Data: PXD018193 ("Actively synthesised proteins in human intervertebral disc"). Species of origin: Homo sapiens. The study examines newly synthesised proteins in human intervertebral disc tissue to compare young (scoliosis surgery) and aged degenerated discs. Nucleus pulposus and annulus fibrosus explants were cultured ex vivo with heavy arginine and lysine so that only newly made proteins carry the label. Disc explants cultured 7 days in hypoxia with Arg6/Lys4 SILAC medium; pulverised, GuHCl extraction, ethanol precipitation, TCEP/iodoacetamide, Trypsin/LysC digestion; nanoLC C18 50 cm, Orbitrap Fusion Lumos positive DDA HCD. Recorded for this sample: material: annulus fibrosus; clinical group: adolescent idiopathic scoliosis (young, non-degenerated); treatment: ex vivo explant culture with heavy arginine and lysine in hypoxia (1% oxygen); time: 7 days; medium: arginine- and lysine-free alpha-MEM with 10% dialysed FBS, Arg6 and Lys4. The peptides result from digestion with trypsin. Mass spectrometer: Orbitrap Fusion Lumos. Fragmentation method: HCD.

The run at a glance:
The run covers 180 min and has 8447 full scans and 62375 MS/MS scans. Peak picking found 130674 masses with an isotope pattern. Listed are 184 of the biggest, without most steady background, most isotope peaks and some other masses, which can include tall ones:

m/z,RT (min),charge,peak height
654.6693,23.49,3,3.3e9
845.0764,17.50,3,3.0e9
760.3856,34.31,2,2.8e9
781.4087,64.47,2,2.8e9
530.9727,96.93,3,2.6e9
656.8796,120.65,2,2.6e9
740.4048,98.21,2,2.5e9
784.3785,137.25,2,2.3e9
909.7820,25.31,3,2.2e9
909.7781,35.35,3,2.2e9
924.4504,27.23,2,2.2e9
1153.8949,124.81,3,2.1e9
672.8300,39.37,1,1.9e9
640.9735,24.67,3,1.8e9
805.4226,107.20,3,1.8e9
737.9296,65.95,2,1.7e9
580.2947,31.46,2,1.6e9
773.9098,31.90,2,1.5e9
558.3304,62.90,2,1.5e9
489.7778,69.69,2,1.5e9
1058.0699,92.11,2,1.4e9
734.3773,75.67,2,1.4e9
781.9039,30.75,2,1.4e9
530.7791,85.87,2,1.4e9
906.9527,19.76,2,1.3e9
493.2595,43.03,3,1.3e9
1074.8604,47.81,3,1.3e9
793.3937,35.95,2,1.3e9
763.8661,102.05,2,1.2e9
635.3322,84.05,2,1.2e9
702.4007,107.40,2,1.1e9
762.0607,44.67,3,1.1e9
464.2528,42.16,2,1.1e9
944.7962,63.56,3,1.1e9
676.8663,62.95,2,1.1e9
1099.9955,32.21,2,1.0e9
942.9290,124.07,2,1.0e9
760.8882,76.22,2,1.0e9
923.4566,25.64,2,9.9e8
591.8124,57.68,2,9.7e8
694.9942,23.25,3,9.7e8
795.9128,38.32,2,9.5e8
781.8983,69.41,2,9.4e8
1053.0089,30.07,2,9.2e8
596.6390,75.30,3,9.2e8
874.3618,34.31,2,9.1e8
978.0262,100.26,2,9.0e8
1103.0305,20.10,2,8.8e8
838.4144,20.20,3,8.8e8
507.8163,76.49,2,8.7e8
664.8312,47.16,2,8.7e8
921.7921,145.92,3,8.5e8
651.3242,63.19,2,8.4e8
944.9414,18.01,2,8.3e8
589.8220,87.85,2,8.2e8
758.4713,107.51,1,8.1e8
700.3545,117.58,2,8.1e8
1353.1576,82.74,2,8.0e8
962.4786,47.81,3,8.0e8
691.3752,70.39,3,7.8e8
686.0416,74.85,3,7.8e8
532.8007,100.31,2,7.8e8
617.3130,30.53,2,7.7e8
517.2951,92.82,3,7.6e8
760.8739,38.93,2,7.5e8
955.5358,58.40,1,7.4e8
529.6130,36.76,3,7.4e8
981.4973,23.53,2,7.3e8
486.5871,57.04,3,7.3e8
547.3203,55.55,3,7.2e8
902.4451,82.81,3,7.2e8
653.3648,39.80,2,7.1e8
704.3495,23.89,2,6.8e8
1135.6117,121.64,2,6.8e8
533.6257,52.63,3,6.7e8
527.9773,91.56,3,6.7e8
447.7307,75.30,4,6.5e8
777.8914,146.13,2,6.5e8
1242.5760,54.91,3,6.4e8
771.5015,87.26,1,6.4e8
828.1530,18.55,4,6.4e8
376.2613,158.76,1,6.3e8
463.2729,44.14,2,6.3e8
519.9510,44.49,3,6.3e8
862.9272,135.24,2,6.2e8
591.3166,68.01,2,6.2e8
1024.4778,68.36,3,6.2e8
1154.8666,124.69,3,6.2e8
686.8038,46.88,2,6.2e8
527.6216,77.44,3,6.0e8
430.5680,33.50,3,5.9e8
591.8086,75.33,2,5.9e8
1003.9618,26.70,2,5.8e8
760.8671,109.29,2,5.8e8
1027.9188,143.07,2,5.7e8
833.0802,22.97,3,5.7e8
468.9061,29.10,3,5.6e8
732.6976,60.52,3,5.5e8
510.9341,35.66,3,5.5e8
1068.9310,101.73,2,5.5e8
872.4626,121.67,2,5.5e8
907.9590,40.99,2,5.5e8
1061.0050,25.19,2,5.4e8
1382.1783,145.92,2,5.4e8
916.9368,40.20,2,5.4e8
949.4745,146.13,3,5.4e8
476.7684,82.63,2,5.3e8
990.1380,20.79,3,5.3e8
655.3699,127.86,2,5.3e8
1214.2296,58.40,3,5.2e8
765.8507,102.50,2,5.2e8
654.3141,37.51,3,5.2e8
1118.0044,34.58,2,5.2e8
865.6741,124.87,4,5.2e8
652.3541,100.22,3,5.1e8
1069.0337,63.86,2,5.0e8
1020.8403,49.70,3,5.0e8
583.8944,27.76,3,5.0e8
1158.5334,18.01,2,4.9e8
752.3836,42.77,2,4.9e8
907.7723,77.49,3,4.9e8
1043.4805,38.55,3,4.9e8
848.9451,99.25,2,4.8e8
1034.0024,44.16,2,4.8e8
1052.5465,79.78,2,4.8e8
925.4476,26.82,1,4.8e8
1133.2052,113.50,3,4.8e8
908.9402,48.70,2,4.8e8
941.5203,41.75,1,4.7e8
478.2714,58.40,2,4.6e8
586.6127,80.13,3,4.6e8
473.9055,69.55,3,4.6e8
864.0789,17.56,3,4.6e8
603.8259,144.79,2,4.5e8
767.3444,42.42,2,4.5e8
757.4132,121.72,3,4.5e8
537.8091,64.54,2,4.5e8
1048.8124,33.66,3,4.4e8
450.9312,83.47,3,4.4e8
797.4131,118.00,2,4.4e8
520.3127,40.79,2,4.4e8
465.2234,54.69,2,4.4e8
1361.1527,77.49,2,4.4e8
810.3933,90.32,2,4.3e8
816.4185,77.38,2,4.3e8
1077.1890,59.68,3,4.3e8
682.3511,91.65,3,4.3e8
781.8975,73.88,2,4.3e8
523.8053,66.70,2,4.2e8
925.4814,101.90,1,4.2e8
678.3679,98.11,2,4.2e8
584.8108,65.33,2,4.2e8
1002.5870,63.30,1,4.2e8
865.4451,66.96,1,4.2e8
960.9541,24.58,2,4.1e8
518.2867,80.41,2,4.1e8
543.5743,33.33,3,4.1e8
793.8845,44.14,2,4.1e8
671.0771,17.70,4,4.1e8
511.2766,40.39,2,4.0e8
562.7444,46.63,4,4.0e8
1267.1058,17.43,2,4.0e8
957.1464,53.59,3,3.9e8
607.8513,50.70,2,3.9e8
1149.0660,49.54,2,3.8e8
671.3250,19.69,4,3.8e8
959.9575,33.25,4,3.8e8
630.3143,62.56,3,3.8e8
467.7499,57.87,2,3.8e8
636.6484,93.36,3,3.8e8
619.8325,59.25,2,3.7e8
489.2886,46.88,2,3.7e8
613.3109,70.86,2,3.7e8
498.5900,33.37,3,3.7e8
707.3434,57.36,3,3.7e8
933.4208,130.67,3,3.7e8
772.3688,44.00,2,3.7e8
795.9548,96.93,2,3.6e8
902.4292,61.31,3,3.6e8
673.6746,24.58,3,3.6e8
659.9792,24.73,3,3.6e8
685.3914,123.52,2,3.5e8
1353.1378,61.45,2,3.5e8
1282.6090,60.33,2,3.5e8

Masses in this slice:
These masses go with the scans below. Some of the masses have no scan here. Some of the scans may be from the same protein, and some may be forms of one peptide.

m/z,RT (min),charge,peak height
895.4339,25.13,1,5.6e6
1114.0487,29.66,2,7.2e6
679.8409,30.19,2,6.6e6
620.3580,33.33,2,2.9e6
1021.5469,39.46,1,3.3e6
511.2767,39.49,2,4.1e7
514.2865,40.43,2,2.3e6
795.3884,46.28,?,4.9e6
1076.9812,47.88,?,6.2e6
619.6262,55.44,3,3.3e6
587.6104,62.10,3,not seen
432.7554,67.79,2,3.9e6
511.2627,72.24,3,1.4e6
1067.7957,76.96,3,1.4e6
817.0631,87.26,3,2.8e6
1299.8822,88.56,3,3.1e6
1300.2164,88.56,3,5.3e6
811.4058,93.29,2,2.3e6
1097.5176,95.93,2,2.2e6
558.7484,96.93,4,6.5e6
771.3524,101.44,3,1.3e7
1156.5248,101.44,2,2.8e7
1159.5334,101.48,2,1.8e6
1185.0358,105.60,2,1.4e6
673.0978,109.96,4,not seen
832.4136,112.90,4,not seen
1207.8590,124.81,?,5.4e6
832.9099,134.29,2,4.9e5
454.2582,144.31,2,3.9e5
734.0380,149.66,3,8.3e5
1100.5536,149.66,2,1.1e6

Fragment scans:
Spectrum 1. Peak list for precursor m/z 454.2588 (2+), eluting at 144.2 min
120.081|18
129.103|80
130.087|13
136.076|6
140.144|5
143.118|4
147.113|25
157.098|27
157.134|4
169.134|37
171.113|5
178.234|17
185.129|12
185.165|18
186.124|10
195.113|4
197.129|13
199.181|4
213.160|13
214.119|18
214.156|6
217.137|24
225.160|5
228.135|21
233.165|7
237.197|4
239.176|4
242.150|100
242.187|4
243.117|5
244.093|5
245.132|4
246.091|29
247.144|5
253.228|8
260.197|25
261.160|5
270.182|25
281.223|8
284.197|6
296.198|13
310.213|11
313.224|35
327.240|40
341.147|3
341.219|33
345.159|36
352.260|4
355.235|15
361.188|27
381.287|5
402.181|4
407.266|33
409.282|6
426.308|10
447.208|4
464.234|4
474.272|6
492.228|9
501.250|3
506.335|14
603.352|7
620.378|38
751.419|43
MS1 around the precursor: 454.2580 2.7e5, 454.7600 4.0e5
Sequences that fit:
- [Carbamyl]-LMNVFLK | 90%
From: Complement C3 (C3, Q2UVX4, Bos taurus), a common contaminant
Peaks accounted for: 129.103 [a1+]; 751.419 [y6+]; 620.378 [y5+]; 345.159 [MNV internal]; 407.266 [y3+]; 157.098 [b1+]; 361.188 [NVF internal]; 147.113 [y1+]; 260.197 [y2+]; 120.081 [imm. F]; 506.335 [y4+]; 130.087 [y1-NH3+]; 492.228 [MNVF internal]; 603.352 [y5-NH3+]; 474.272 [NVFL internal]; 242.187 [y2-H2O+]; 402.181 [b3+]; 501.250 [b4+]

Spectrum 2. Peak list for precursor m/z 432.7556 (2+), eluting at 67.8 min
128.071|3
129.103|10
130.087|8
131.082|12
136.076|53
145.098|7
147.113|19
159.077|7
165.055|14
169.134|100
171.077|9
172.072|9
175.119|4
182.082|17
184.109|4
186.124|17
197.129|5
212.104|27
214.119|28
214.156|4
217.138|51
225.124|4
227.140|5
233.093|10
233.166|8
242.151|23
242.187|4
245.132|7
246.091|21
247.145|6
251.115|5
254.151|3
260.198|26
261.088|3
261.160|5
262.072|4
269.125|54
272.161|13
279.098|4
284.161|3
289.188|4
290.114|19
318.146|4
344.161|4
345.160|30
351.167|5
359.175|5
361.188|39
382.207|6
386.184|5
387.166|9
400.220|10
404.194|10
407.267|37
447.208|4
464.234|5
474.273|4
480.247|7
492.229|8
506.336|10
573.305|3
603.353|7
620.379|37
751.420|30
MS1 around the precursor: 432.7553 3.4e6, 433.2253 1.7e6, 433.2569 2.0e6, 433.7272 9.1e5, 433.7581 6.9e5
Against scan 1, the neutral mass is about 43.01 Da lighter. Recurring here: scan 1's y1+, y2+, y3+, y4+, y5+ and y6+. Moved by the same mass: scan 1's b3+ to 359.175.
Sequences that fit:
- LMNVFLK | 99%
From: Complement C3 (C3, Q2UVX4, Bos taurus), a common contaminant
Peaks accounted for: 217.138 [a2+]; 361.188 [NVF internal]; 620.379 [y5+]; 407.267 [y3+]; 751.420 [y6+]; 345.160 [MNV internal]; 260.198 [y2+]; 147.113 [y1+]; 506.336 [y4+]; 129.103 [y1-H2O+]; 130.087 [y1-NH3+]; 492.229 [MNVF internal]; 245.132 [b2+]; 603.353 [y5-NH3+]; 359.175 [b3+]; 242.187 [y2-H2O+]; 474.273 [NVFL internal]

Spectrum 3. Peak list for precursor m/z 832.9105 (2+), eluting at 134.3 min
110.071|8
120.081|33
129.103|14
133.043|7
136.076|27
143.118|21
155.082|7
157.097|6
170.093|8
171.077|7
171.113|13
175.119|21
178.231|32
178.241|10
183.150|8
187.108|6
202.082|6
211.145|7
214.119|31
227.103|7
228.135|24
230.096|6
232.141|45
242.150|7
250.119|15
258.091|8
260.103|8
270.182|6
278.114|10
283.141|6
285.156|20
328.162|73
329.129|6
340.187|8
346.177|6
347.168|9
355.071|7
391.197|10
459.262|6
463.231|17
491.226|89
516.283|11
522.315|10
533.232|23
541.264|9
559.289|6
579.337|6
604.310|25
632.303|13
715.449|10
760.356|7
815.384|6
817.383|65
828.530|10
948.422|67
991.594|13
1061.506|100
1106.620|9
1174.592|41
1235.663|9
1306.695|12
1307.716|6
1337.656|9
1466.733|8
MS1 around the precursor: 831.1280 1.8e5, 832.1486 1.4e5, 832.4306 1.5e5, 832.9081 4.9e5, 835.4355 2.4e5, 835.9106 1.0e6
Sequences that fit:
- [Carbamyl]-GLNYIIMGQVGEDGR | 90%
From: Procollagen C-endopeptidase enhancer 2 (PCOLCE2, Q9UKZ9)
Peaks accounted for: 1061.506 [y10+]; 491.226 [b4+]; 328.162 [b3+]; 948.422 [y9+]; 817.383 [y8+]; 232.141 [y2+]; 1174.592 [y11+]; 214.119 [b2+]; 136.076 [imm. Y]; 604.310 [b5+]; 228.135 [LN internal]; 533.232 [y5+]; 175.119 [y1+]; 285.156 [GQV internal]; 463.231 [a4+]; 250.119 [NY-CO internal]; 129.103 [VG-CO internal]; 632.303 [y6+]; 391.197 [LNY internal]; 278.114 [NY internal]; 1337.656 [y12+]; 347.168 [y3+]; 760.356 [y7+]; 157.097 [VG internal]

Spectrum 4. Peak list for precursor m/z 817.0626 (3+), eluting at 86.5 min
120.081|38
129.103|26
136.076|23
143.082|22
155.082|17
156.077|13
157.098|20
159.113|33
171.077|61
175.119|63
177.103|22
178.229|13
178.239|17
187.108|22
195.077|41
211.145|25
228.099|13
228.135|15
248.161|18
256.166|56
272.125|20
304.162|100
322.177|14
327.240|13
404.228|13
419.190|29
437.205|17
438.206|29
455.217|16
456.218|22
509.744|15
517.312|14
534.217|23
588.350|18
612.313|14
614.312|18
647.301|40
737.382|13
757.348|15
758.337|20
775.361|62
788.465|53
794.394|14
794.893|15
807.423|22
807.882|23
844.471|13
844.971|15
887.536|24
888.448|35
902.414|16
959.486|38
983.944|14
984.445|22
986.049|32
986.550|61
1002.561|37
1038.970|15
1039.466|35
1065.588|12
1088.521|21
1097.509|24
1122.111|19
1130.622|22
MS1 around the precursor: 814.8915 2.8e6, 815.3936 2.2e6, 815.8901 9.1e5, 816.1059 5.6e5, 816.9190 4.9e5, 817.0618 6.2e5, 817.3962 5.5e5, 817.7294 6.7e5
Sequences that fit:
- VGVVQYSH[Carbamidomethyl]EGTFEAIQLDDER | 55%
- VGVVQYSHE[Carbamidomethyl]GTFEAIQLDDER | 10%
Same sequence; the site is what is uncertain.
From: Collagen alpha-2(VI) chain (COL6A2, P12110), if the peptide is right
Peaks accounted for (top candidate): 304.162 [y2+]; 175.119 [y1+]; 775.361 [y6+]; 256.166 [b3+]; 647.301 [y5+]; 120.081 [imm. F]; 959.486 [y8+]; 1039.466 [y17-H2O++ isotope]; 888.448 [y7+]; 419.190 [y3+]; 129.103 [a2+]; 1097.509 [y18++]; 136.076 [imm. Y]; 534.217 [y4+]; 984.445 [y16++ isotope]; 1088.521 [y9+]; 758.337 [y6-NH3+]; 157.098 [b2+]; 902.414 [y15++]; 228.135 [VQ internal]; 1038.970 [y17-H2O++]; 757.348 [y6-H2O+]; 983.944 [y16++]

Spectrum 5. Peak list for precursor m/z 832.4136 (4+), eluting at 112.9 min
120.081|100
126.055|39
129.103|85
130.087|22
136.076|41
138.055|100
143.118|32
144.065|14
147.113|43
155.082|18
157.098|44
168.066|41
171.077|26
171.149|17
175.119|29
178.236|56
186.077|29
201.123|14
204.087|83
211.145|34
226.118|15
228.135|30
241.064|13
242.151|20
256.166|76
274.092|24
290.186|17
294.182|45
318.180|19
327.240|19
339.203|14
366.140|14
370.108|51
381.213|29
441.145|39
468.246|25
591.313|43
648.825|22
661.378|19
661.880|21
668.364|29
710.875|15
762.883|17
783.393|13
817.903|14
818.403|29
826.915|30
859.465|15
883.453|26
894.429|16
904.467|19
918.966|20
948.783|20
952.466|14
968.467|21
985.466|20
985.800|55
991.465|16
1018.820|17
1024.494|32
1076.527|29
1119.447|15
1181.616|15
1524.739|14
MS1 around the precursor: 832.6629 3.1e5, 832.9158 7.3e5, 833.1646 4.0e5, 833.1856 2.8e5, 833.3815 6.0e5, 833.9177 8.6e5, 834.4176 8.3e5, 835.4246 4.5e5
Sequences that fit:
- VGVVQYSH[Carbamidomethyl]EGTFEAIQLDDERIDSLSSFK | 50%
- VGVVQYSHE[Carbamidomethyl]GTFEAIQLDDERIDSLSSFK | 10%
- VGVVQYSHEGTFE[Carbamidomethyl]AIQLDDERIDSLSSFK | 10%
Same sequence; the site is what is uncertain.
From: Collagen alpha-2(VI) chain (COL6A2, P12110), if the peptide is right
Peaks accounted for (top candidate): 120.081 [imm. F]; 129.103 [a2+]; 256.166 [b3+]; 294.182 [y2+]; 157.098 [b2+]; 591.313 [y10++]; 147.113 [y1+]; 136.076 [imm. Y]; 1024.494 [y26+++]; 228.135 [VQ internal]; 826.915 [y14++]; 1076.527 [y28+++]; 381.213 [y3+]; 668.364 [y6+]; 818.403 [y14-NH3++]; 883.453 [y15++]; 468.246 [y4+]; 648.825 [y11++]; 130.087 [y1-NH3+]; 918.966 [y16++]; 242.151 [IQ internal]; 948.783 [y24+++]; 762.883 [y13++]; 991.465 [y25+++]; 894.429 [y23+++]; 1181.616 [y10+]; 201.123 [SL internal]; 817.903 [y14-H2O++]; 783.393 [y7+]

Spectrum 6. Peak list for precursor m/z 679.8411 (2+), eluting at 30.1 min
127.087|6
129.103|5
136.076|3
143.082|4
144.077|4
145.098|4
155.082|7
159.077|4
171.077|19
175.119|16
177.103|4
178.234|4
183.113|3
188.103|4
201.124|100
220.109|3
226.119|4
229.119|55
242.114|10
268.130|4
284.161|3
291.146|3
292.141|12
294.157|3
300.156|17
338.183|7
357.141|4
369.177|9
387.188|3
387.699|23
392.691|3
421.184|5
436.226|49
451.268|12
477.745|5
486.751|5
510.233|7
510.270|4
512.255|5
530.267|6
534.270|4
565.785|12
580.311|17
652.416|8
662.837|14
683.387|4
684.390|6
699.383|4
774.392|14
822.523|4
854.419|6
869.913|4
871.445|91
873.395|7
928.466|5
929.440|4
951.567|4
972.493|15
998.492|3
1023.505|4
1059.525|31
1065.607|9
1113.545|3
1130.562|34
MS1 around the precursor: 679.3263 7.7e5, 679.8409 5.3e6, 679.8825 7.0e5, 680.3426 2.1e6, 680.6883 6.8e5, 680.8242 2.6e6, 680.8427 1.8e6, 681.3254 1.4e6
Sequences that fit:
- DIASTPH[Carbamidomethyl]ELYR | 75%
From: Collagen alpha-2(VI) chain (COL6A2, P12110), if the peptide is right
Peaks accounted for: 201.124 [a2+]; 871.445 [y6+]; 229.119 [b2+]; 436.226 [y6++]; 1130.562 [y9+]; 1059.525 [y8+]; 387.699 [y5++]; 300.156 [b3+]; 580.311 [y4+]; 175.119 [y1+]; 972.493 [y7+]; 774.392 [y5+]; 565.785 [y9++]; 451.268 [y3+]; 292.141 [PH[Carbamidomethyl] internal]; 369.177 [b4-H2O+]; 338.183 [y2+]; 530.267 [y8++]; 854.419 [y6-NH3+]; 486.751 [y7++]; 421.184 [PH[Carbamidomethyl]E internal]; 477.745 [y7-H2O++]; 534.270 [PH[Carbamidomethyl]EL internal]; 159.077 [AS internal]; 1113.545 [y9-NH3+]; 136.076 [imm. Y]; 387.188 [b4+]

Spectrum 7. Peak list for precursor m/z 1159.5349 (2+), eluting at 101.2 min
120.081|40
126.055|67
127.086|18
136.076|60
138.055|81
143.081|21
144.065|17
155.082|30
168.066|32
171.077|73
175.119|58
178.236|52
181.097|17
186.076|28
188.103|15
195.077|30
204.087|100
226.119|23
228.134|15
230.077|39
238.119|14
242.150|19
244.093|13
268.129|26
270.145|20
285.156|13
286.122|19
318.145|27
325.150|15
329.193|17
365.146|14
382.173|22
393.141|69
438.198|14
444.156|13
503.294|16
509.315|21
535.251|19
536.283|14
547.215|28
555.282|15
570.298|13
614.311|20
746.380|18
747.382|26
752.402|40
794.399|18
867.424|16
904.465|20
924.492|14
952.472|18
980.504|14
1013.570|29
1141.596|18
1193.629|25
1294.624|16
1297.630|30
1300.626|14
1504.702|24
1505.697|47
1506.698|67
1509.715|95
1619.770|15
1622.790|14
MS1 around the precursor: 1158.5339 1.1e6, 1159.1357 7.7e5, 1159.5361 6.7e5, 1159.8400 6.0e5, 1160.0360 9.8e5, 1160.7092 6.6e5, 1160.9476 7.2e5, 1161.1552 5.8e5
Sequences that fit:
- NDYATMLPDSTEIDQDTINR[Label:13C(6)] | 90%
From: Collagen alpha-2(VI) chain (COL6A2, P12110)
Peaks accounted for: 1509.715 [y13+]; 393.141 [b3+]; 136.076 [imm. Y]; 752.402 [y6+]; 230.077 [b2+]; 1297.630 [y11+]; 547.215 [b5-H2O+]; 509.315 [y4+]; 867.424 [y7+]; 1622.790 [y14+]; 365.146 [a3+]; 980.504 [y8+]

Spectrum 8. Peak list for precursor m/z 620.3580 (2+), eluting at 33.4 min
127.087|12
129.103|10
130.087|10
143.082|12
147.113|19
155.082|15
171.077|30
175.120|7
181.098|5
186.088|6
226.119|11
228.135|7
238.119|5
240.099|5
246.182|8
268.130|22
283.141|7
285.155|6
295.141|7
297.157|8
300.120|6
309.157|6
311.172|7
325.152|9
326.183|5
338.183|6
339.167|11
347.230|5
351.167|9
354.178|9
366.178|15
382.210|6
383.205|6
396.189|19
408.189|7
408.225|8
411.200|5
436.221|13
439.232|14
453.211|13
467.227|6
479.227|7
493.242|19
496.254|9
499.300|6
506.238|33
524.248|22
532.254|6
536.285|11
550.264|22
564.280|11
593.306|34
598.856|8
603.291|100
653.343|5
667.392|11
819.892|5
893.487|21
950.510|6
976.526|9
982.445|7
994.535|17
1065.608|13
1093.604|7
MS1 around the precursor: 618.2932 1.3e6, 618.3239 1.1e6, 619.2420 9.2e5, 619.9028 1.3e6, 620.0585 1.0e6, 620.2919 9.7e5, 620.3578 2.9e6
Sequences that fit:
- [Carbamyl]-VSIRPAPETVK | 75%
From: Complement C3 (C3, Q2UVX4, Bos taurus), a common contaminant, if the peptide is right
Peaks accounted for: 893.487 [b8+]; 147.113 [y1+]; 994.535 [b9+]; 1065.608 [a10+]; 143.082 [b1+]; 667.392 [b6+]; 130.087 [y1-NH3+]; 129.103 [y1-H2O+]; 976.526 [b9-H2O+]; 246.182 [y2+]; 1093.604 [b10+]; 499.300 [b4+]; 347.230 [y3+]

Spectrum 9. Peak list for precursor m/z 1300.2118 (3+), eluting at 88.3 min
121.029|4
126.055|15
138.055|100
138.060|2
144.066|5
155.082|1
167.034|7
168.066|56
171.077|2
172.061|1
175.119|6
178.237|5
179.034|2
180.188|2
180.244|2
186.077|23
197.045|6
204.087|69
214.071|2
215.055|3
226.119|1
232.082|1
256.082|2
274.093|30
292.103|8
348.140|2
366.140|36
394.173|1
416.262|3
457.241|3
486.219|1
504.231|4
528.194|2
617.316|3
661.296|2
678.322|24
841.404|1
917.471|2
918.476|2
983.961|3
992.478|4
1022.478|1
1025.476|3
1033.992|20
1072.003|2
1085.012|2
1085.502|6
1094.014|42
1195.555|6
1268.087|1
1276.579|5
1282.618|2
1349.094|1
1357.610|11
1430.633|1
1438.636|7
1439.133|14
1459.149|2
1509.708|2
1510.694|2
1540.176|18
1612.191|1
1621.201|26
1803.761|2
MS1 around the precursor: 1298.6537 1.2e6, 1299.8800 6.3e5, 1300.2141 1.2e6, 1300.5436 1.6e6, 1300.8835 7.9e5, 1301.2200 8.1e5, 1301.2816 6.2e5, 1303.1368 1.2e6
Sequences that fit:
- RGTFTDC[Carbamidomethyl]ALAN[Glycan:HexNAc4Hex5NeuAc1]MTEQIR at M+1 | 90%
From: Collagen alpha-2(VI) chain (COL6A2, P12110)
Peaks accounted for: 138.055 [HexNAc fragment oxonium]; 204.087 [HexNAc oxonium]; 168.066 [HexNAc-2H2O oxonium]; 1094.014 [Y1++]; 366.140 [HexHexNAc oxonium]; 274.093 [NeuAc-H2O oxonium]; 678.322 [b6+]; 186.077 [HexNAc-H2O oxonium]; 1439.133 [Y5++ isotope]; 1357.610 [Y4++]; 292.103 [NeuAc oxonium]; 1438.636 [Y5++]; 1195.555 [Y2++]; 175.119 [y1+]; 144.066 [HexNAc fragment oxonium]; 1276.579 [Y3++]; 992.478 [Y0++]; 416.262 [y3+]; 661.296 [b6-NH3+]; 528.194 [Hex2HexNAc oxonium]; 1022.478 [b9+]

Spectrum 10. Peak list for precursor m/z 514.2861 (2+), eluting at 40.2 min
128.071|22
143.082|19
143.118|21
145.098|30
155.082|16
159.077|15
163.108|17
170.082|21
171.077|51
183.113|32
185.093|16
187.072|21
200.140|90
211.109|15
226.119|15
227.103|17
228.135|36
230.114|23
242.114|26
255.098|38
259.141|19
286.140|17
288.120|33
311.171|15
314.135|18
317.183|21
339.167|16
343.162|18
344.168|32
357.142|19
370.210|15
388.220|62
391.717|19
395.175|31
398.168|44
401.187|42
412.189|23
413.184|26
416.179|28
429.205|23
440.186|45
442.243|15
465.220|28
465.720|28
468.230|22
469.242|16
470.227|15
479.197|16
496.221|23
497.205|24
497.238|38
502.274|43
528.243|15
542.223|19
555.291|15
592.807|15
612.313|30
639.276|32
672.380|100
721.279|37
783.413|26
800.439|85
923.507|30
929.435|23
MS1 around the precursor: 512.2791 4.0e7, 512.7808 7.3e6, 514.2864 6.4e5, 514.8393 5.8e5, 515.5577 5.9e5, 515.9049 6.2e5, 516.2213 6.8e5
Sequences that fit:
- NLQGISSFR[Label:13C(6)] | 50%
From: Collagen alpha-2(VI) chain (COL6A2, P12110), if the peptide is right
Peaks accounted for: 672.380 [y6+]; 200.140 [a2+]; 800.439 [y7+]; 502.274 [y4+]; 228.135 [b2+]; 783.413 [y7-NH3+]; 391.717 [y7-H2O++]; 339.167 [b3-NH3+]; 211.109 [b2-NH3+]

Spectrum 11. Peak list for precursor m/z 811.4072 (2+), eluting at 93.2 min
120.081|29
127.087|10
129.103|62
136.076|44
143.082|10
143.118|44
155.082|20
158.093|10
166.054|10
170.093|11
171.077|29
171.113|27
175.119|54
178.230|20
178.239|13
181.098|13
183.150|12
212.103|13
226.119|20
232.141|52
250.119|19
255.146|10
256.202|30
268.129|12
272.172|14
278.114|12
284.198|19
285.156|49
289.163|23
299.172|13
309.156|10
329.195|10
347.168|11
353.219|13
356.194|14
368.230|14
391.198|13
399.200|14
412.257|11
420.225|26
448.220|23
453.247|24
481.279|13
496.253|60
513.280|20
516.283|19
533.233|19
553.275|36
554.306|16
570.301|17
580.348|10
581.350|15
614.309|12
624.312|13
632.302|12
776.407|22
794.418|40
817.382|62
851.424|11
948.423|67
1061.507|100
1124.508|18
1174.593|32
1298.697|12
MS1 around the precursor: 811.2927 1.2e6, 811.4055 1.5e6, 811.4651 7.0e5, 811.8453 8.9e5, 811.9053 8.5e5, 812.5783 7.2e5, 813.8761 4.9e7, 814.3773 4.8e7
Against scan 3, the neutral mass is about 43.01 Da lighter. The peaks in common include scan 3's y2+, y3+, y5+, y6+, y8+, y9+, y10+ and y11+. Shifted by that mass: scan 3's b2+ to 171.113, b3+ to 285.156, b4+ to 448.220.
Sequences that fit:
- GLNYIIMGQVGEDGR | 99%
From: Procollagen C-endopeptidase enhancer 2 (PCOLCE2, Q9UKZ9)
Peaks accounted for: 1061.507 [y10+]; 948.423 [y9+]; 817.382 [y8+]; 175.119 [y1+]; 232.141 [y2+]; 285.156 [b3+]; 136.076 [imm. Y]; 143.118 [a2+]; 1174.593 [y11+]; 171.113 [b2+]; 420.225 [a4+]; 448.220 [b4+]; 250.119 [NY-CO internal]; 533.233 [y5+]; 391.198 [LNY internal]; 632.302 [y6+]; 268.129 [b3-NH3+]; 278.114 [NY internal]; 347.168 [y3+]; 158.093 [y1-NH3+]

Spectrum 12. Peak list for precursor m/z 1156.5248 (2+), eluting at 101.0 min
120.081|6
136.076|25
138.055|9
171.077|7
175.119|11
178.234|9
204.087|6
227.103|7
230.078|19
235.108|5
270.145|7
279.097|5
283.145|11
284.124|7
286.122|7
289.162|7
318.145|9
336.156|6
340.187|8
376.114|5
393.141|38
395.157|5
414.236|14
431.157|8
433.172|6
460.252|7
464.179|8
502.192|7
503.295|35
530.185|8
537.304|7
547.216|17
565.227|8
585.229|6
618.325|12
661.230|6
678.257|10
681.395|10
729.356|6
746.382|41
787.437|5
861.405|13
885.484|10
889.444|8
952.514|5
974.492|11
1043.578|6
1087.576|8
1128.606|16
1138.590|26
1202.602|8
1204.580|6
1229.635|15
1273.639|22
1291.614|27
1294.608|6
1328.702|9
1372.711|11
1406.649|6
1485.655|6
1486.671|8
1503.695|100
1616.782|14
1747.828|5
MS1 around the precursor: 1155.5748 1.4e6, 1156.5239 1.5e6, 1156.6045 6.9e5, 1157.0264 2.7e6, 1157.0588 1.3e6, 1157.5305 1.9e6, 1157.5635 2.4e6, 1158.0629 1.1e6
Against scan 7, this peptide measures about 6.02 Da lighter. The peaks in common include that scan's b2+ and b3+. Shifted by that mass: scan 7's y4+ to 503.295, y6+ to 746.382, y7+ to 861.405, y8+ to 974.492, y11+ to 1291.614.
Sequences that fit:
- NDYATMLPDSTEIDQDTINR | 99%
From: Collagen alpha-2(VI) chain (COL6A2, P12110)
Peaks accounted for: 1503.695 [y13+]; 746.382 [y6+]; 393.141 [b3+]; 503.295 [y4+]; 1291.614 [y11+]; 136.076 [imm. Y]; 230.078 [b2+]; 547.216 [b5-H2O+]; 1616.782 [y14+]; 861.405 [y7+]; 618.325 [y5+]; 175.119 [y1+]; 974.492 [y8+]; 678.257 [b6-H2O+]; 318.145 [YAT-H2O internal]; 464.179 [b4+]; 565.227 [b5+]; 1486.671 [y13-NH3+]; 289.162 [y2+]; 336.156 [YAT internal]; 1406.649 [y12+]; 729.356 [y6-NH3+]; 1204.580 [y10+]; 376.114 [b3-NH3+]; 235.108 [YA internal]; 1747.828 [y15+]; 279.097 [DY internal]

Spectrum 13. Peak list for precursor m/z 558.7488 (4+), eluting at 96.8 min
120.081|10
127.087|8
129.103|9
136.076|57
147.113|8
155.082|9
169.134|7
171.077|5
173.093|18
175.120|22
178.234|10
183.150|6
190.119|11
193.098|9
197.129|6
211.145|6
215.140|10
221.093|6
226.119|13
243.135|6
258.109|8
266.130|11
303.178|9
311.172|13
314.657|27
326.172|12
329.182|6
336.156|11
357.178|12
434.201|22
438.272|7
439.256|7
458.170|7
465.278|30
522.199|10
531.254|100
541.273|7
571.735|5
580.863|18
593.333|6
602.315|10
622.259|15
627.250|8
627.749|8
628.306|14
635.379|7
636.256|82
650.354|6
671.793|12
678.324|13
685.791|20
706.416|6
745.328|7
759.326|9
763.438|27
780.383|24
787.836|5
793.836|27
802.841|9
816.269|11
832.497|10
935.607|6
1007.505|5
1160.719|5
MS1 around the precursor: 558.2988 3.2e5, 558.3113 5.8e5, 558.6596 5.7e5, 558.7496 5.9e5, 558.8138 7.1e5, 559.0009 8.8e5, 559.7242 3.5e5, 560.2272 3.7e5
Sequences that fit:
- YGGLHFSDQVEVFSPPGSDR, carrying a calcium ion in place of two protons (+37.947 Da) at an undetermined site | 90%
From: Collagen alpha-2(VI) chain (COL6A2, P12110)
Peaks accounted for: 531.254 [y5+]; 636.256 [b11++]; 136.076 [imm. Y]; 793.836 [b14-H2O++]; 314.657 [y6++]; 175.120 [y1+]; 434.201 [y4+]; 685.791 [b12++]; 628.306 [y6+]; 357.178 [QVE internal]; 266.130 [y5++]; 120.081 [imm. F]; 522.199 [b9++]; 759.326 [b13++]; 802.841 [b14++]; 155.082 [PG internal]; 193.098 [a2+]; 127.087 [PG-CO internal]; 627.749 [b11-NH3++]; 627.250 [b11-H2O++]; 458.170 [b8++]; 221.093 [b2+]; 571.735 [b10++]

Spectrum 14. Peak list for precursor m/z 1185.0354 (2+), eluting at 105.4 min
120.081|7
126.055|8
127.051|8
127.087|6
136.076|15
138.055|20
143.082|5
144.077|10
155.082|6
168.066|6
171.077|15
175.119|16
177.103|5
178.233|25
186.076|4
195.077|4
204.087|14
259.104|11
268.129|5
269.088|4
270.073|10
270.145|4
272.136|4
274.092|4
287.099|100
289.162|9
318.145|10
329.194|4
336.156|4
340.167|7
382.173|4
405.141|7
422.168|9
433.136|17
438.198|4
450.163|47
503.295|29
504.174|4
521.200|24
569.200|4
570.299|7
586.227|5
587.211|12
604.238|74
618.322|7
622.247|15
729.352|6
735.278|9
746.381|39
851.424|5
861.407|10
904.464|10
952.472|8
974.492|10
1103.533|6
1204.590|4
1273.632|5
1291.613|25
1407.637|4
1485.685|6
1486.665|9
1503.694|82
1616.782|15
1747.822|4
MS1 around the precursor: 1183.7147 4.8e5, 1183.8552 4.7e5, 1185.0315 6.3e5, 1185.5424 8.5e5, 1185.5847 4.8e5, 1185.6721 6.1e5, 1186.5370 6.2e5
Compared with scan 12, this peptide measures about 57.02 Da heavier. Recurring here: scan 12's y6+, y7+, y8+, y10+, y11+, y13+, y14+ and y15+. Moved by the same mass: scan 12's b2+ to 287.099, b3+ to 450.163, b4+ to 521.200, b5+ to 622.247.
Sequences that fit:
- [Carbamidomethyl]-NDYATMLPDSTEIDQDTINR | 75%
From: Collagen alpha-2(VI) chain (COL6A2, P12110), if the peptide is right
Peaks accounted for: 287.099 [b2+]; 1503.694 [y13+]; 604.238 [b5-H2O+]; 450.163 [b3+]; 746.381 [y6+]; 503.295 [y4+]; 1291.613 [y11+]; 521.200 [b4+]; 433.136 [b3-NH3+]; 175.119 [y1+]; 622.247 [b5+]; 1616.782 [y14+]; 136.076 [imm. Y]; 259.104 [a2+]; 318.145 [YAT-H2O internal]; 861.407 [y7+]; 144.077 [a1+]; 974.492 [y8+]; 270.073 [b2-NH3+]; 735.278 [b6-H2O+]; 1486.665 [y13-NH3+]; 422.168 [a3+]; 289.162 [y2+]; 618.322 [y5+]; 1485.685 [y13-H2O+]; 729.352 [y6-NH3+]; 1103.533 [y9+]; 272.136 [y2-NH3+]; 269.088 [b2-H2O+]; 1747.822 [y15+]; 336.156 [YAT internal]; 1204.590 [y10+]; 504.174 [b4-NH3+]

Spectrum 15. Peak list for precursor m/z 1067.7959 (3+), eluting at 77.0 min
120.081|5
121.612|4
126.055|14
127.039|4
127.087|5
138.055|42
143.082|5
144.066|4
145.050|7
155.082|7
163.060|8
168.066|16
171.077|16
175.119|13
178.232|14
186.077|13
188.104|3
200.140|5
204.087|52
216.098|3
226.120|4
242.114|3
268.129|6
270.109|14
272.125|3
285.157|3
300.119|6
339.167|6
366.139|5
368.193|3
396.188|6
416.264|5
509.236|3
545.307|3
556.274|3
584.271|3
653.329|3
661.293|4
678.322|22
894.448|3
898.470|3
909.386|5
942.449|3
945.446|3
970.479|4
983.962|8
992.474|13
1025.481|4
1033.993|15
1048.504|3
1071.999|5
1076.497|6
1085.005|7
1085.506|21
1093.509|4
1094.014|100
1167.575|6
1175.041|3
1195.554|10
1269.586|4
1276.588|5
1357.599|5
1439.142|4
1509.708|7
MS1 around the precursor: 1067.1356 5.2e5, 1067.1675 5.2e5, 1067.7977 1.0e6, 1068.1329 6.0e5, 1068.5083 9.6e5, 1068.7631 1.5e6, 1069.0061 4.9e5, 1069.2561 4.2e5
Sequences that fit:
- RGTFTDC[Carbamidomethyl]ALAN[Glycan:HexNAc2Hex5]MTEQIR at M+1 | 90%
From: Collagen alpha-2(VI) chain (COL6A2, P12110)
Peaks accounted for: 1094.014 [Y1++]; 204.087 [HexNAc oxonium]; 138.055 [HexNAc fragment oxonium]; 678.322 [b6+]; 168.066 [HexNAc-2H2O oxonium]; 175.119 [y1+]; 992.474 [Y0++]; 186.077 [HexNAc-H2O oxonium]; 1195.554 [Y2++]; 1076.497 [b10-NH3+]; 1357.599 [Y4++]; 366.139 [HexHexNAc oxonium]; 120.081 [imm. F]; 1276.588 [Y3++]; 909.386 [b8+]; 416.264 [y3+]; 661.293 [b6-NH3+]; 144.066 [HexNAc fragment oxonium]; 1093.509 [b10+]; 945.446 [y8-NH3+]; 545.307 [y4+]

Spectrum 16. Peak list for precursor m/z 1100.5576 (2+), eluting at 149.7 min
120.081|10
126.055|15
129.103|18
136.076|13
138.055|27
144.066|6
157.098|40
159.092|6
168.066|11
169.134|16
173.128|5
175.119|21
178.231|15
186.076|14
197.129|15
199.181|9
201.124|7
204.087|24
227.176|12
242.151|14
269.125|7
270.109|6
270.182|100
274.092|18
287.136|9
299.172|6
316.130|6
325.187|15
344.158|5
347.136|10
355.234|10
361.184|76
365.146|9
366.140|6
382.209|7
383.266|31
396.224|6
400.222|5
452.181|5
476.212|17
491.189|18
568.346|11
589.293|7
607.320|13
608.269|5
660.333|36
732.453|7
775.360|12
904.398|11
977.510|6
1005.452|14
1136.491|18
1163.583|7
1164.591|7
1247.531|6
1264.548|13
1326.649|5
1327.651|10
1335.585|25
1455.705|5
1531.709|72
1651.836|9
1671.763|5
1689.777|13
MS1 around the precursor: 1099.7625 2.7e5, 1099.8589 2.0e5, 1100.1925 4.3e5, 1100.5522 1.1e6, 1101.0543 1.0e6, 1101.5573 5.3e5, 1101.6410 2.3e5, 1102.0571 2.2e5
Sequences that fit:
- [Carbamyl]-ILLQGTPVAQMTEDAIDGER | 90%
From: Complement C3 (C3, Q2UVX4, Bos taurus), a common contaminant
Peaks accounted for: 270.182 [b2+]; 361.184 [y3+]; 1531.709 [y14+]; 157.098 [b1+]; 660.333 [y6+]; 383.266 [b3+]; 1335.585 [y12+]; 175.119 [y1+]; 129.103 [a1+]; 1136.491 [y10+]; 476.212 [y4+]; 169.134 [PV-CO internal]; 197.129 [PV internal]; 1005.452 [y9+]; 242.151 [LQ internal]; 1689.777 [y16+]; 1264.548 [y11+]; 775.360 [y7+]; 227.176 [LL internal]; 568.346 [b5+]; 904.398 [y8+]; 355.234 [LLQ internal]; 287.136 [y2-NH3+]; 199.181 [LL-CO internal]; 589.293 [y5+]; 1247.531 [y11-NH3+]; 396.224 [PVAQ internal]; 299.172 [LQG internal]; 400.222 [LQGT internal]; 1671.763 [y16-H2O+]; 344.158 [y3-NH3+]

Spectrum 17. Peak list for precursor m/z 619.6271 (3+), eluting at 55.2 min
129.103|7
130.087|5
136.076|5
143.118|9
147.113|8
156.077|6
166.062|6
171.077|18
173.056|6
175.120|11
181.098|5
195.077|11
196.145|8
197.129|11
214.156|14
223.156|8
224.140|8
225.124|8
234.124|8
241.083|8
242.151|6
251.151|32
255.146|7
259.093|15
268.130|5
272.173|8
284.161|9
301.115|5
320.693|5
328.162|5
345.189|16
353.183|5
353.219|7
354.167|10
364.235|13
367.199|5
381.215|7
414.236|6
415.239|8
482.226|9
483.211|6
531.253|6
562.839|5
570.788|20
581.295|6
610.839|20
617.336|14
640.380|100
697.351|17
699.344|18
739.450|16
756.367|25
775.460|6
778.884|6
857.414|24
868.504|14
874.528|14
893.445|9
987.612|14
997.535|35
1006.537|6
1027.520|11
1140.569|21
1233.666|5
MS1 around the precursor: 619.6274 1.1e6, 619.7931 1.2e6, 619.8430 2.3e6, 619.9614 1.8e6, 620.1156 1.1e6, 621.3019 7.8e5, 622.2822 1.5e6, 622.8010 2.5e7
Sequences that fit:
- GDQYC[Carbamidomethyl]GGLLDRPSGSFK | 90%
From: Procollagen C-endopeptidase enhancer 2 (PCOLCE2, Q9UKZ9)
Peaks accounted for: 697.351 [y13++]; 617.336 [y12++]; 893.445 [y8+]; 147.113 [y1+]; 129.103 [y1-H2O+]; 381.215 [y3+]; 1006.537 [y9+]; 778.884 [y14++]; 173.056 [b2+]; 136.076 [imm. Y]; 1233.666 [y12+]; 301.115 [b3+]; 130.087 [y1-NH3+]

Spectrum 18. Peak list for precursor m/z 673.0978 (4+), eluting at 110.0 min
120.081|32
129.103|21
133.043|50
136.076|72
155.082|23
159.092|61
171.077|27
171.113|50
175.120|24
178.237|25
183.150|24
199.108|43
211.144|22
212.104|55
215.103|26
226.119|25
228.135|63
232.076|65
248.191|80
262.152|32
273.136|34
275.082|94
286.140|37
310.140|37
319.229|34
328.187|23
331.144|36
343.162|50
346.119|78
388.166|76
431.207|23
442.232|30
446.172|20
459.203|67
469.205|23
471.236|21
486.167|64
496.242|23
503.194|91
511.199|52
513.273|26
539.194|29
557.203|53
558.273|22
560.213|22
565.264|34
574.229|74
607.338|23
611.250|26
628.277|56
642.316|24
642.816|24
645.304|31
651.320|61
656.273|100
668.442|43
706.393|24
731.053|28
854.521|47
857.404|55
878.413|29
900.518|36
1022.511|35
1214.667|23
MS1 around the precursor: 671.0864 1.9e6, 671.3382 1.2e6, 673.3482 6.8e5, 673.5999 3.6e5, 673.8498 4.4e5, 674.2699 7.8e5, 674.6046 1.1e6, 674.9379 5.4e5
Sequences that fit:
- TPNWPDR[Label:13C(6)]DYPAGVTC[Carbamidomethyl]VWHIVAPK[Label:2H(4)] | 85%
From: Procollagen C-endopeptidase enhancer 2 (PCOLCE2, Q9UKZ9)
Peaks accounted for: 248.191 [y2+]; 136.076 [imm. Y]; 159.092 [imm. W]; 133.043 [imm. C(cam)]; 171.113 [a2+]; 854.521 [y7+]; 668.442 [y6+]; 199.108 [b2+]; 319.229 [y3+]; 731.053 [y19+++]; 1214.667 [y10+]

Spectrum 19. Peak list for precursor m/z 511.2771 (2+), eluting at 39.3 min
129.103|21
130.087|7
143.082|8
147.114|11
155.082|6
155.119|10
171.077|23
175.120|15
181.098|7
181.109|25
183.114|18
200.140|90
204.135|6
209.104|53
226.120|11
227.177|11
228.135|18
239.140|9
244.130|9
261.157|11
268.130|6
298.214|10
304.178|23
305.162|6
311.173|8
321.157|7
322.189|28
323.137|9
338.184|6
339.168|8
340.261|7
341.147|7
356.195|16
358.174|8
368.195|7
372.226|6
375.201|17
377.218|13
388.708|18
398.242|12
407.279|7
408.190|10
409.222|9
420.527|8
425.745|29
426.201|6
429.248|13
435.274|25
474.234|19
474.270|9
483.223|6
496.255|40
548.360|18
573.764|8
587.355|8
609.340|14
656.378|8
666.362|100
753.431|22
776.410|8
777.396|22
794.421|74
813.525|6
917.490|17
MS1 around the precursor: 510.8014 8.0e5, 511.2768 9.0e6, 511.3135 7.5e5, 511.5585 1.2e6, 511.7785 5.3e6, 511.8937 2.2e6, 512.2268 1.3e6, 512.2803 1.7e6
Sequences that fit:
- NLQGISSFR | 99%
From: Collagen alpha-2(VI) chain (COL6A2, P12110)
Peaks accounted for: 666.362 [y6+]; 200.140 [a2+]; 794.421 [y7+]; 496.255 [y4+]; 322.189 [y2+]; 304.178 [y2-H2O+]; 777.396 [y7-NH3+]; 228.135 [b2+]; 388.708 [y7-H2O++]; 356.195 [b3+]; 175.120 [y1+]; 609.340 [y5+]; 409.222 [y3+]; 339.168 [b3-NH3+]; 776.410 [y7-H2O+]; 338.184 [b3-H2O+]; 305.162 [y2-NH3+]

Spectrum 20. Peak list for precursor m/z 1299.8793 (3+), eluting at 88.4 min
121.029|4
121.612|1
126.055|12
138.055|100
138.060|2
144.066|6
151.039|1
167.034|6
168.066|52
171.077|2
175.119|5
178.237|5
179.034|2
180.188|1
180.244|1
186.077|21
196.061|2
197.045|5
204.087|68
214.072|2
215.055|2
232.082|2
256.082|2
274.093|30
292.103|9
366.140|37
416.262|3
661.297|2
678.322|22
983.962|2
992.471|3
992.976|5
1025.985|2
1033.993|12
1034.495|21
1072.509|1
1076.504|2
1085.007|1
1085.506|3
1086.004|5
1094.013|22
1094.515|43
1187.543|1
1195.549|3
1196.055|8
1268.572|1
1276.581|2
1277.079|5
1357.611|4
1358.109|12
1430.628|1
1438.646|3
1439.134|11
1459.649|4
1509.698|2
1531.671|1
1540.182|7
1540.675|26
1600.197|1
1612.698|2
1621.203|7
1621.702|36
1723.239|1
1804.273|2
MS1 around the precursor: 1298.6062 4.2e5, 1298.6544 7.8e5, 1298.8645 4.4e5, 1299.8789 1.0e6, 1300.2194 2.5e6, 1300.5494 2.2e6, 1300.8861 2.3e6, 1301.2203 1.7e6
Sequences that fit: unassigned

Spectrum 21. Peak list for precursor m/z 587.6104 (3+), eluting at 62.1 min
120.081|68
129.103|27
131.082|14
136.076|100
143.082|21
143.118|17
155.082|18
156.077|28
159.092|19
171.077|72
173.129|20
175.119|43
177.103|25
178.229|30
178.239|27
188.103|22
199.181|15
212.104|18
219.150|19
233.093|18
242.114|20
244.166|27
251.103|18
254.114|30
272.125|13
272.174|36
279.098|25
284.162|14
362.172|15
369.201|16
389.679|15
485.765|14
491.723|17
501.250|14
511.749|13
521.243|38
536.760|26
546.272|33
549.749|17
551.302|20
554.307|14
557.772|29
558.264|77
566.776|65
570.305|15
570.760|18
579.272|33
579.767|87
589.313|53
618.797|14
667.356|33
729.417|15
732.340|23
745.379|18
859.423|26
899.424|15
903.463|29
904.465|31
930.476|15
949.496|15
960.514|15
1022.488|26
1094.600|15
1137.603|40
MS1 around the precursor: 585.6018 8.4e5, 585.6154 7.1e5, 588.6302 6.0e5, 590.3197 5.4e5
Sequences that fit:
- YDFVDVYNGHANGQR[Label:13C(6)] | 80%
From: Procollagen C-endopeptidase enhancer 2 (PCOLCE2, Q9UKZ9), if the peptide is right
Peaks accounted for: 136.076 [imm. Y]; 120.081 [imm. F]; 859.423 [y8+]; 1022.488 [y9+]; 279.098 [b2+]; 551.302 [y5+]; 251.103 [a2+]; 745.379 [y7+]; 618.797 [y11++]; 511.749 [y9++]

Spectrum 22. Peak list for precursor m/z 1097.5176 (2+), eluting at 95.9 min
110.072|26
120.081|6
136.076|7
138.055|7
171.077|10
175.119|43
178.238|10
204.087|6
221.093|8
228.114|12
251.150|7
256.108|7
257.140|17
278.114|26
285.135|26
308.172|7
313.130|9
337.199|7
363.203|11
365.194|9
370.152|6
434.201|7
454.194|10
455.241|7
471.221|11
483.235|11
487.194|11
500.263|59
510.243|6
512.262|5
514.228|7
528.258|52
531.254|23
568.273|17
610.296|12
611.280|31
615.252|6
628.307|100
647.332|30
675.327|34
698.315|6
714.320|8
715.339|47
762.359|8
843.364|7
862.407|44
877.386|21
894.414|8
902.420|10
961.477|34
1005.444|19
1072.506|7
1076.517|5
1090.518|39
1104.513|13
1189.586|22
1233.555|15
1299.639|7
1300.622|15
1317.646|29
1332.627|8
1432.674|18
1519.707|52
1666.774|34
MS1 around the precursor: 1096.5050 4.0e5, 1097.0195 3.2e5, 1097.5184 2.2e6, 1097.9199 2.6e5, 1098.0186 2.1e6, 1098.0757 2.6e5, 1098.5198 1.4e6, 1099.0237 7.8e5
Relative to scan 13, this peptide measures about 37.95 Da lighter. The peaks in common include that scan's b2+, y1+, y4+, y5+ and y6+.
Sequences that fit:
- YGGLHFSDQVEVFSPPGSDR | 99%
From: Collagen alpha-2(VI) chain (COL6A2, P12110)
Peaks accounted for: 628.307 [y6+]; 500.263 [a5+]; 528.258 [b5+]; 1519.707 [y14+]; 715.339 [y7+]; 862.407 [y8+]; 175.119 [y1+]; 1090.518 [y10+]; 961.477 [y9+]; 675.327 [b6+]; 1666.774 [y15+]; 611.280 [y6-NH3+]; 647.332 [a6+]; 1317.646 [y12+]; 110.072 [imm. H]; 285.135 [HF internal]; 278.114 [b3+]; 531.254 [y5+]; 1189.586 [y11+]; 877.386 [b8+]; 1005.444 [b9+]; 1432.674 [y13+]; 257.140 [HF-CO internal]; 1300.622 [y12-NH3+]; 1233.555 [b11+]; 1104.513 [b10+]; 610.296 [y6-H2O+]; 487.194 [HFSD internal]; 902.420 [y16++]; 454.194 [PPGSD internal]; 365.194 [GGLH internal]; 221.093 [b2+]; 762.359 [b7+]; 1332.627 [b12+]; 1072.506 [y10-H2O+]; 136.076 [imm. Y]; 434.201 [y4+]; 514.228 [y5-NH3+]; 251.150 [LH internal]; 1299.639 [y12-H2O+]; 308.172 [GLH internal]; 455.241 [GLHF internal]; 120.081 [imm. F]; 698.315 [y7-NH3+]; 510.243 [b5-H2O+]; 1076.517 [a10+]

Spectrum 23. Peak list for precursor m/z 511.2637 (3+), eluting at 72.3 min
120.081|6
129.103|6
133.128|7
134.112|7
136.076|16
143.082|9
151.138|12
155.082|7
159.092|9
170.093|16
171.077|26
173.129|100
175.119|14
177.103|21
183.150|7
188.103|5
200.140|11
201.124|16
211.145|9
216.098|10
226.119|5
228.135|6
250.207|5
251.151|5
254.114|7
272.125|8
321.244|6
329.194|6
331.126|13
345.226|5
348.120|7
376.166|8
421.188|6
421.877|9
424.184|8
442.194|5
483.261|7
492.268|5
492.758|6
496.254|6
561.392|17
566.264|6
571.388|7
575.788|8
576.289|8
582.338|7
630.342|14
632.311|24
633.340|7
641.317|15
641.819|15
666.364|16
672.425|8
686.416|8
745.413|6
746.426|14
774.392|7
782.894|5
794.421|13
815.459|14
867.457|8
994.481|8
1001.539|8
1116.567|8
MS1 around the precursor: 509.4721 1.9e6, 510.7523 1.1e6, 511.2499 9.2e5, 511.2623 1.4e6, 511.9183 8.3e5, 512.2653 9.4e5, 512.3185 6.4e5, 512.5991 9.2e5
Sequences that fit:
- SLTNDWEDHLAVK[Label:2H(4)] | 99%
From: Heat shock protein HSP 90-alpha (HSP90AA1, P07900) (or a close relative)
Peaks accounted for: 173.129 [a2+]; 201.124 [b2+]; 815.459 [y7+]; 331.126 [TND internal]; 151.138 [y1+]; 159.092 [imm. W]; 1001.539 [y8+]; 1116.567 [y9+]; 686.416 [y6+]; 133.128 [y1-H2O+]; 571.388 [y5+]; 134.112 [y1-NH3+]; 321.244 [y3+]; 492.758 [y8-NH3++]; 250.207 [y2+]; 492.268 [y8-H2O++]

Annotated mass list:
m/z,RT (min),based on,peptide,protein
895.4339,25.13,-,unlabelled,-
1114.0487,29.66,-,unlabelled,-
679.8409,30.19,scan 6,DIASTPH[Carbamidomethyl]ELYR (uncertain),"COL6A2, if the peptide is right"
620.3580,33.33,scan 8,[Carbamyl]-VSIRPAPETVK (uncertain),"C3 of Bos taurus, a contaminant, if the peptide is right"
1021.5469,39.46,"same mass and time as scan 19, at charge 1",NLQGISSFR,COL6A2
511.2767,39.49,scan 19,NLQGISSFR,COL6A2
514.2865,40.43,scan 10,NLQGISSFR[Label:13C(6)] (uncertain),"COL6A2, if the peptide is right"
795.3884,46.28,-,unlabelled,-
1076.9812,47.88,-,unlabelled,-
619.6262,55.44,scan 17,GDQYC[Carbamidomethyl]GGLLDRPSGSFK,PCOLCE2
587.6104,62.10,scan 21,YDFVDVYNGHANGQR[Label:13C(6)] (uncertain),"PCOLCE2, if the peptide is right"
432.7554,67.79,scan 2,LMNVFLK,"C3 of Bos taurus, a contaminant"
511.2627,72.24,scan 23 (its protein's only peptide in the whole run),SLTNDWEDHLAVK[Label:2H(4)],HSP90AA1 (or a close relative) (rests on one peptide)
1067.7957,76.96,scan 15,RGTFTDC[Carbamidomethyl]ALAN[Glycan:HexNAc2Hex5]MTEQIR at M+1,COL6A2
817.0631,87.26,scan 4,VGVVQYSH[Carbamidomethyl]EGTFEAIQLDDER (uncertain),"COL6A2, if the peptide is right"
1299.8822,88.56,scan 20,unlabelled,-
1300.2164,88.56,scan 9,RGTFTDC[Carbamidomethyl]ALAN[Glycan:HexNAc4Hex5NeuAc1]MTEQIR at M+1,COL6A2
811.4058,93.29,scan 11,GLNYIIMGQVGEDGR,PCOLCE2
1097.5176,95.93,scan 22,YGGLHFSDQVEVFSPPGSDR,COL6A2
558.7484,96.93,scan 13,"YGGLHFSDQVEVFSPPGSDR and a calcium ion in place of two protons (+37.947 Da), position not fixed by the fragments",COL6A2
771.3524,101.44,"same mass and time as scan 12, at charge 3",NDYATMLPDSTEIDQDTINR,COL6A2
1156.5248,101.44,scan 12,NDYATMLPDSTEIDQDTINR,COL6A2
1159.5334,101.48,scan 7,NDYATMLPDSTEIDQDTINR[Label:13C(6)],COL6A2
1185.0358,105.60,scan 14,[Carbamidomethyl]-NDYATMLPDSTEIDQDTINR (uncertain),"COL6A2, if the peptide is right"
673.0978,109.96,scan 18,TPNWPDR[Label:13C(6)]DYPAGVTC[Carbamidomethyl]VWHIVAPK[Label:2H(4)],PCOLCE2
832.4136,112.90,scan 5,VGVVQYSH[Carbamidomethyl]EGTFEAIQLDDERIDSLSSFK (uncertain),"COL6A2, if the peptide is right"
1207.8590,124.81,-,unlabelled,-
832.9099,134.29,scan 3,[Carbamyl]-GLNYIIMGQVGEDGR,PCOLCE2
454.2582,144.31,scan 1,[Carbamyl]-LMNVFLK,"C3 of Bos taurus, a contaminant"
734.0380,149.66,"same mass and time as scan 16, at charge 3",[Carbamyl]-ILLQGTPVAQMTEDAIDGER,"C3 of Bos taurus, a contaminant"
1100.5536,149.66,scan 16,[Carbamyl]-ILLQGTPVAQMTEDAIDGER,"C3 of Bos taurus, a contaminant"

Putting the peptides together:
- Scans 1, 2 and 16: 2 peptides of Complement C3 (C3, Q2UVX4, Bos taurus), a common contaminant. These scans cover residues 789-795 and 979-998 of its 1661 residues. Scan 8 may belong here too.
- Scans 3, 11, 17 and 18: 3 peptides of Procollagen C-endopeptidase enhancer 2 (PCOLCE2, Q9UKZ9). These scans cover residues 150-189 and 373-387 of its 415 residues. Scan 21 may belong here too.
- Scans 7, 9, 12, 13, 15, 19 and 22: 4 peptides of Collagen alpha-2(VI) chain (COL6A2, P12110). These scans cover residues 96-115, 121-146 and 214-233 of its 1019 residues. Scans 4, 5, 6, 10 and 14 may belong here too.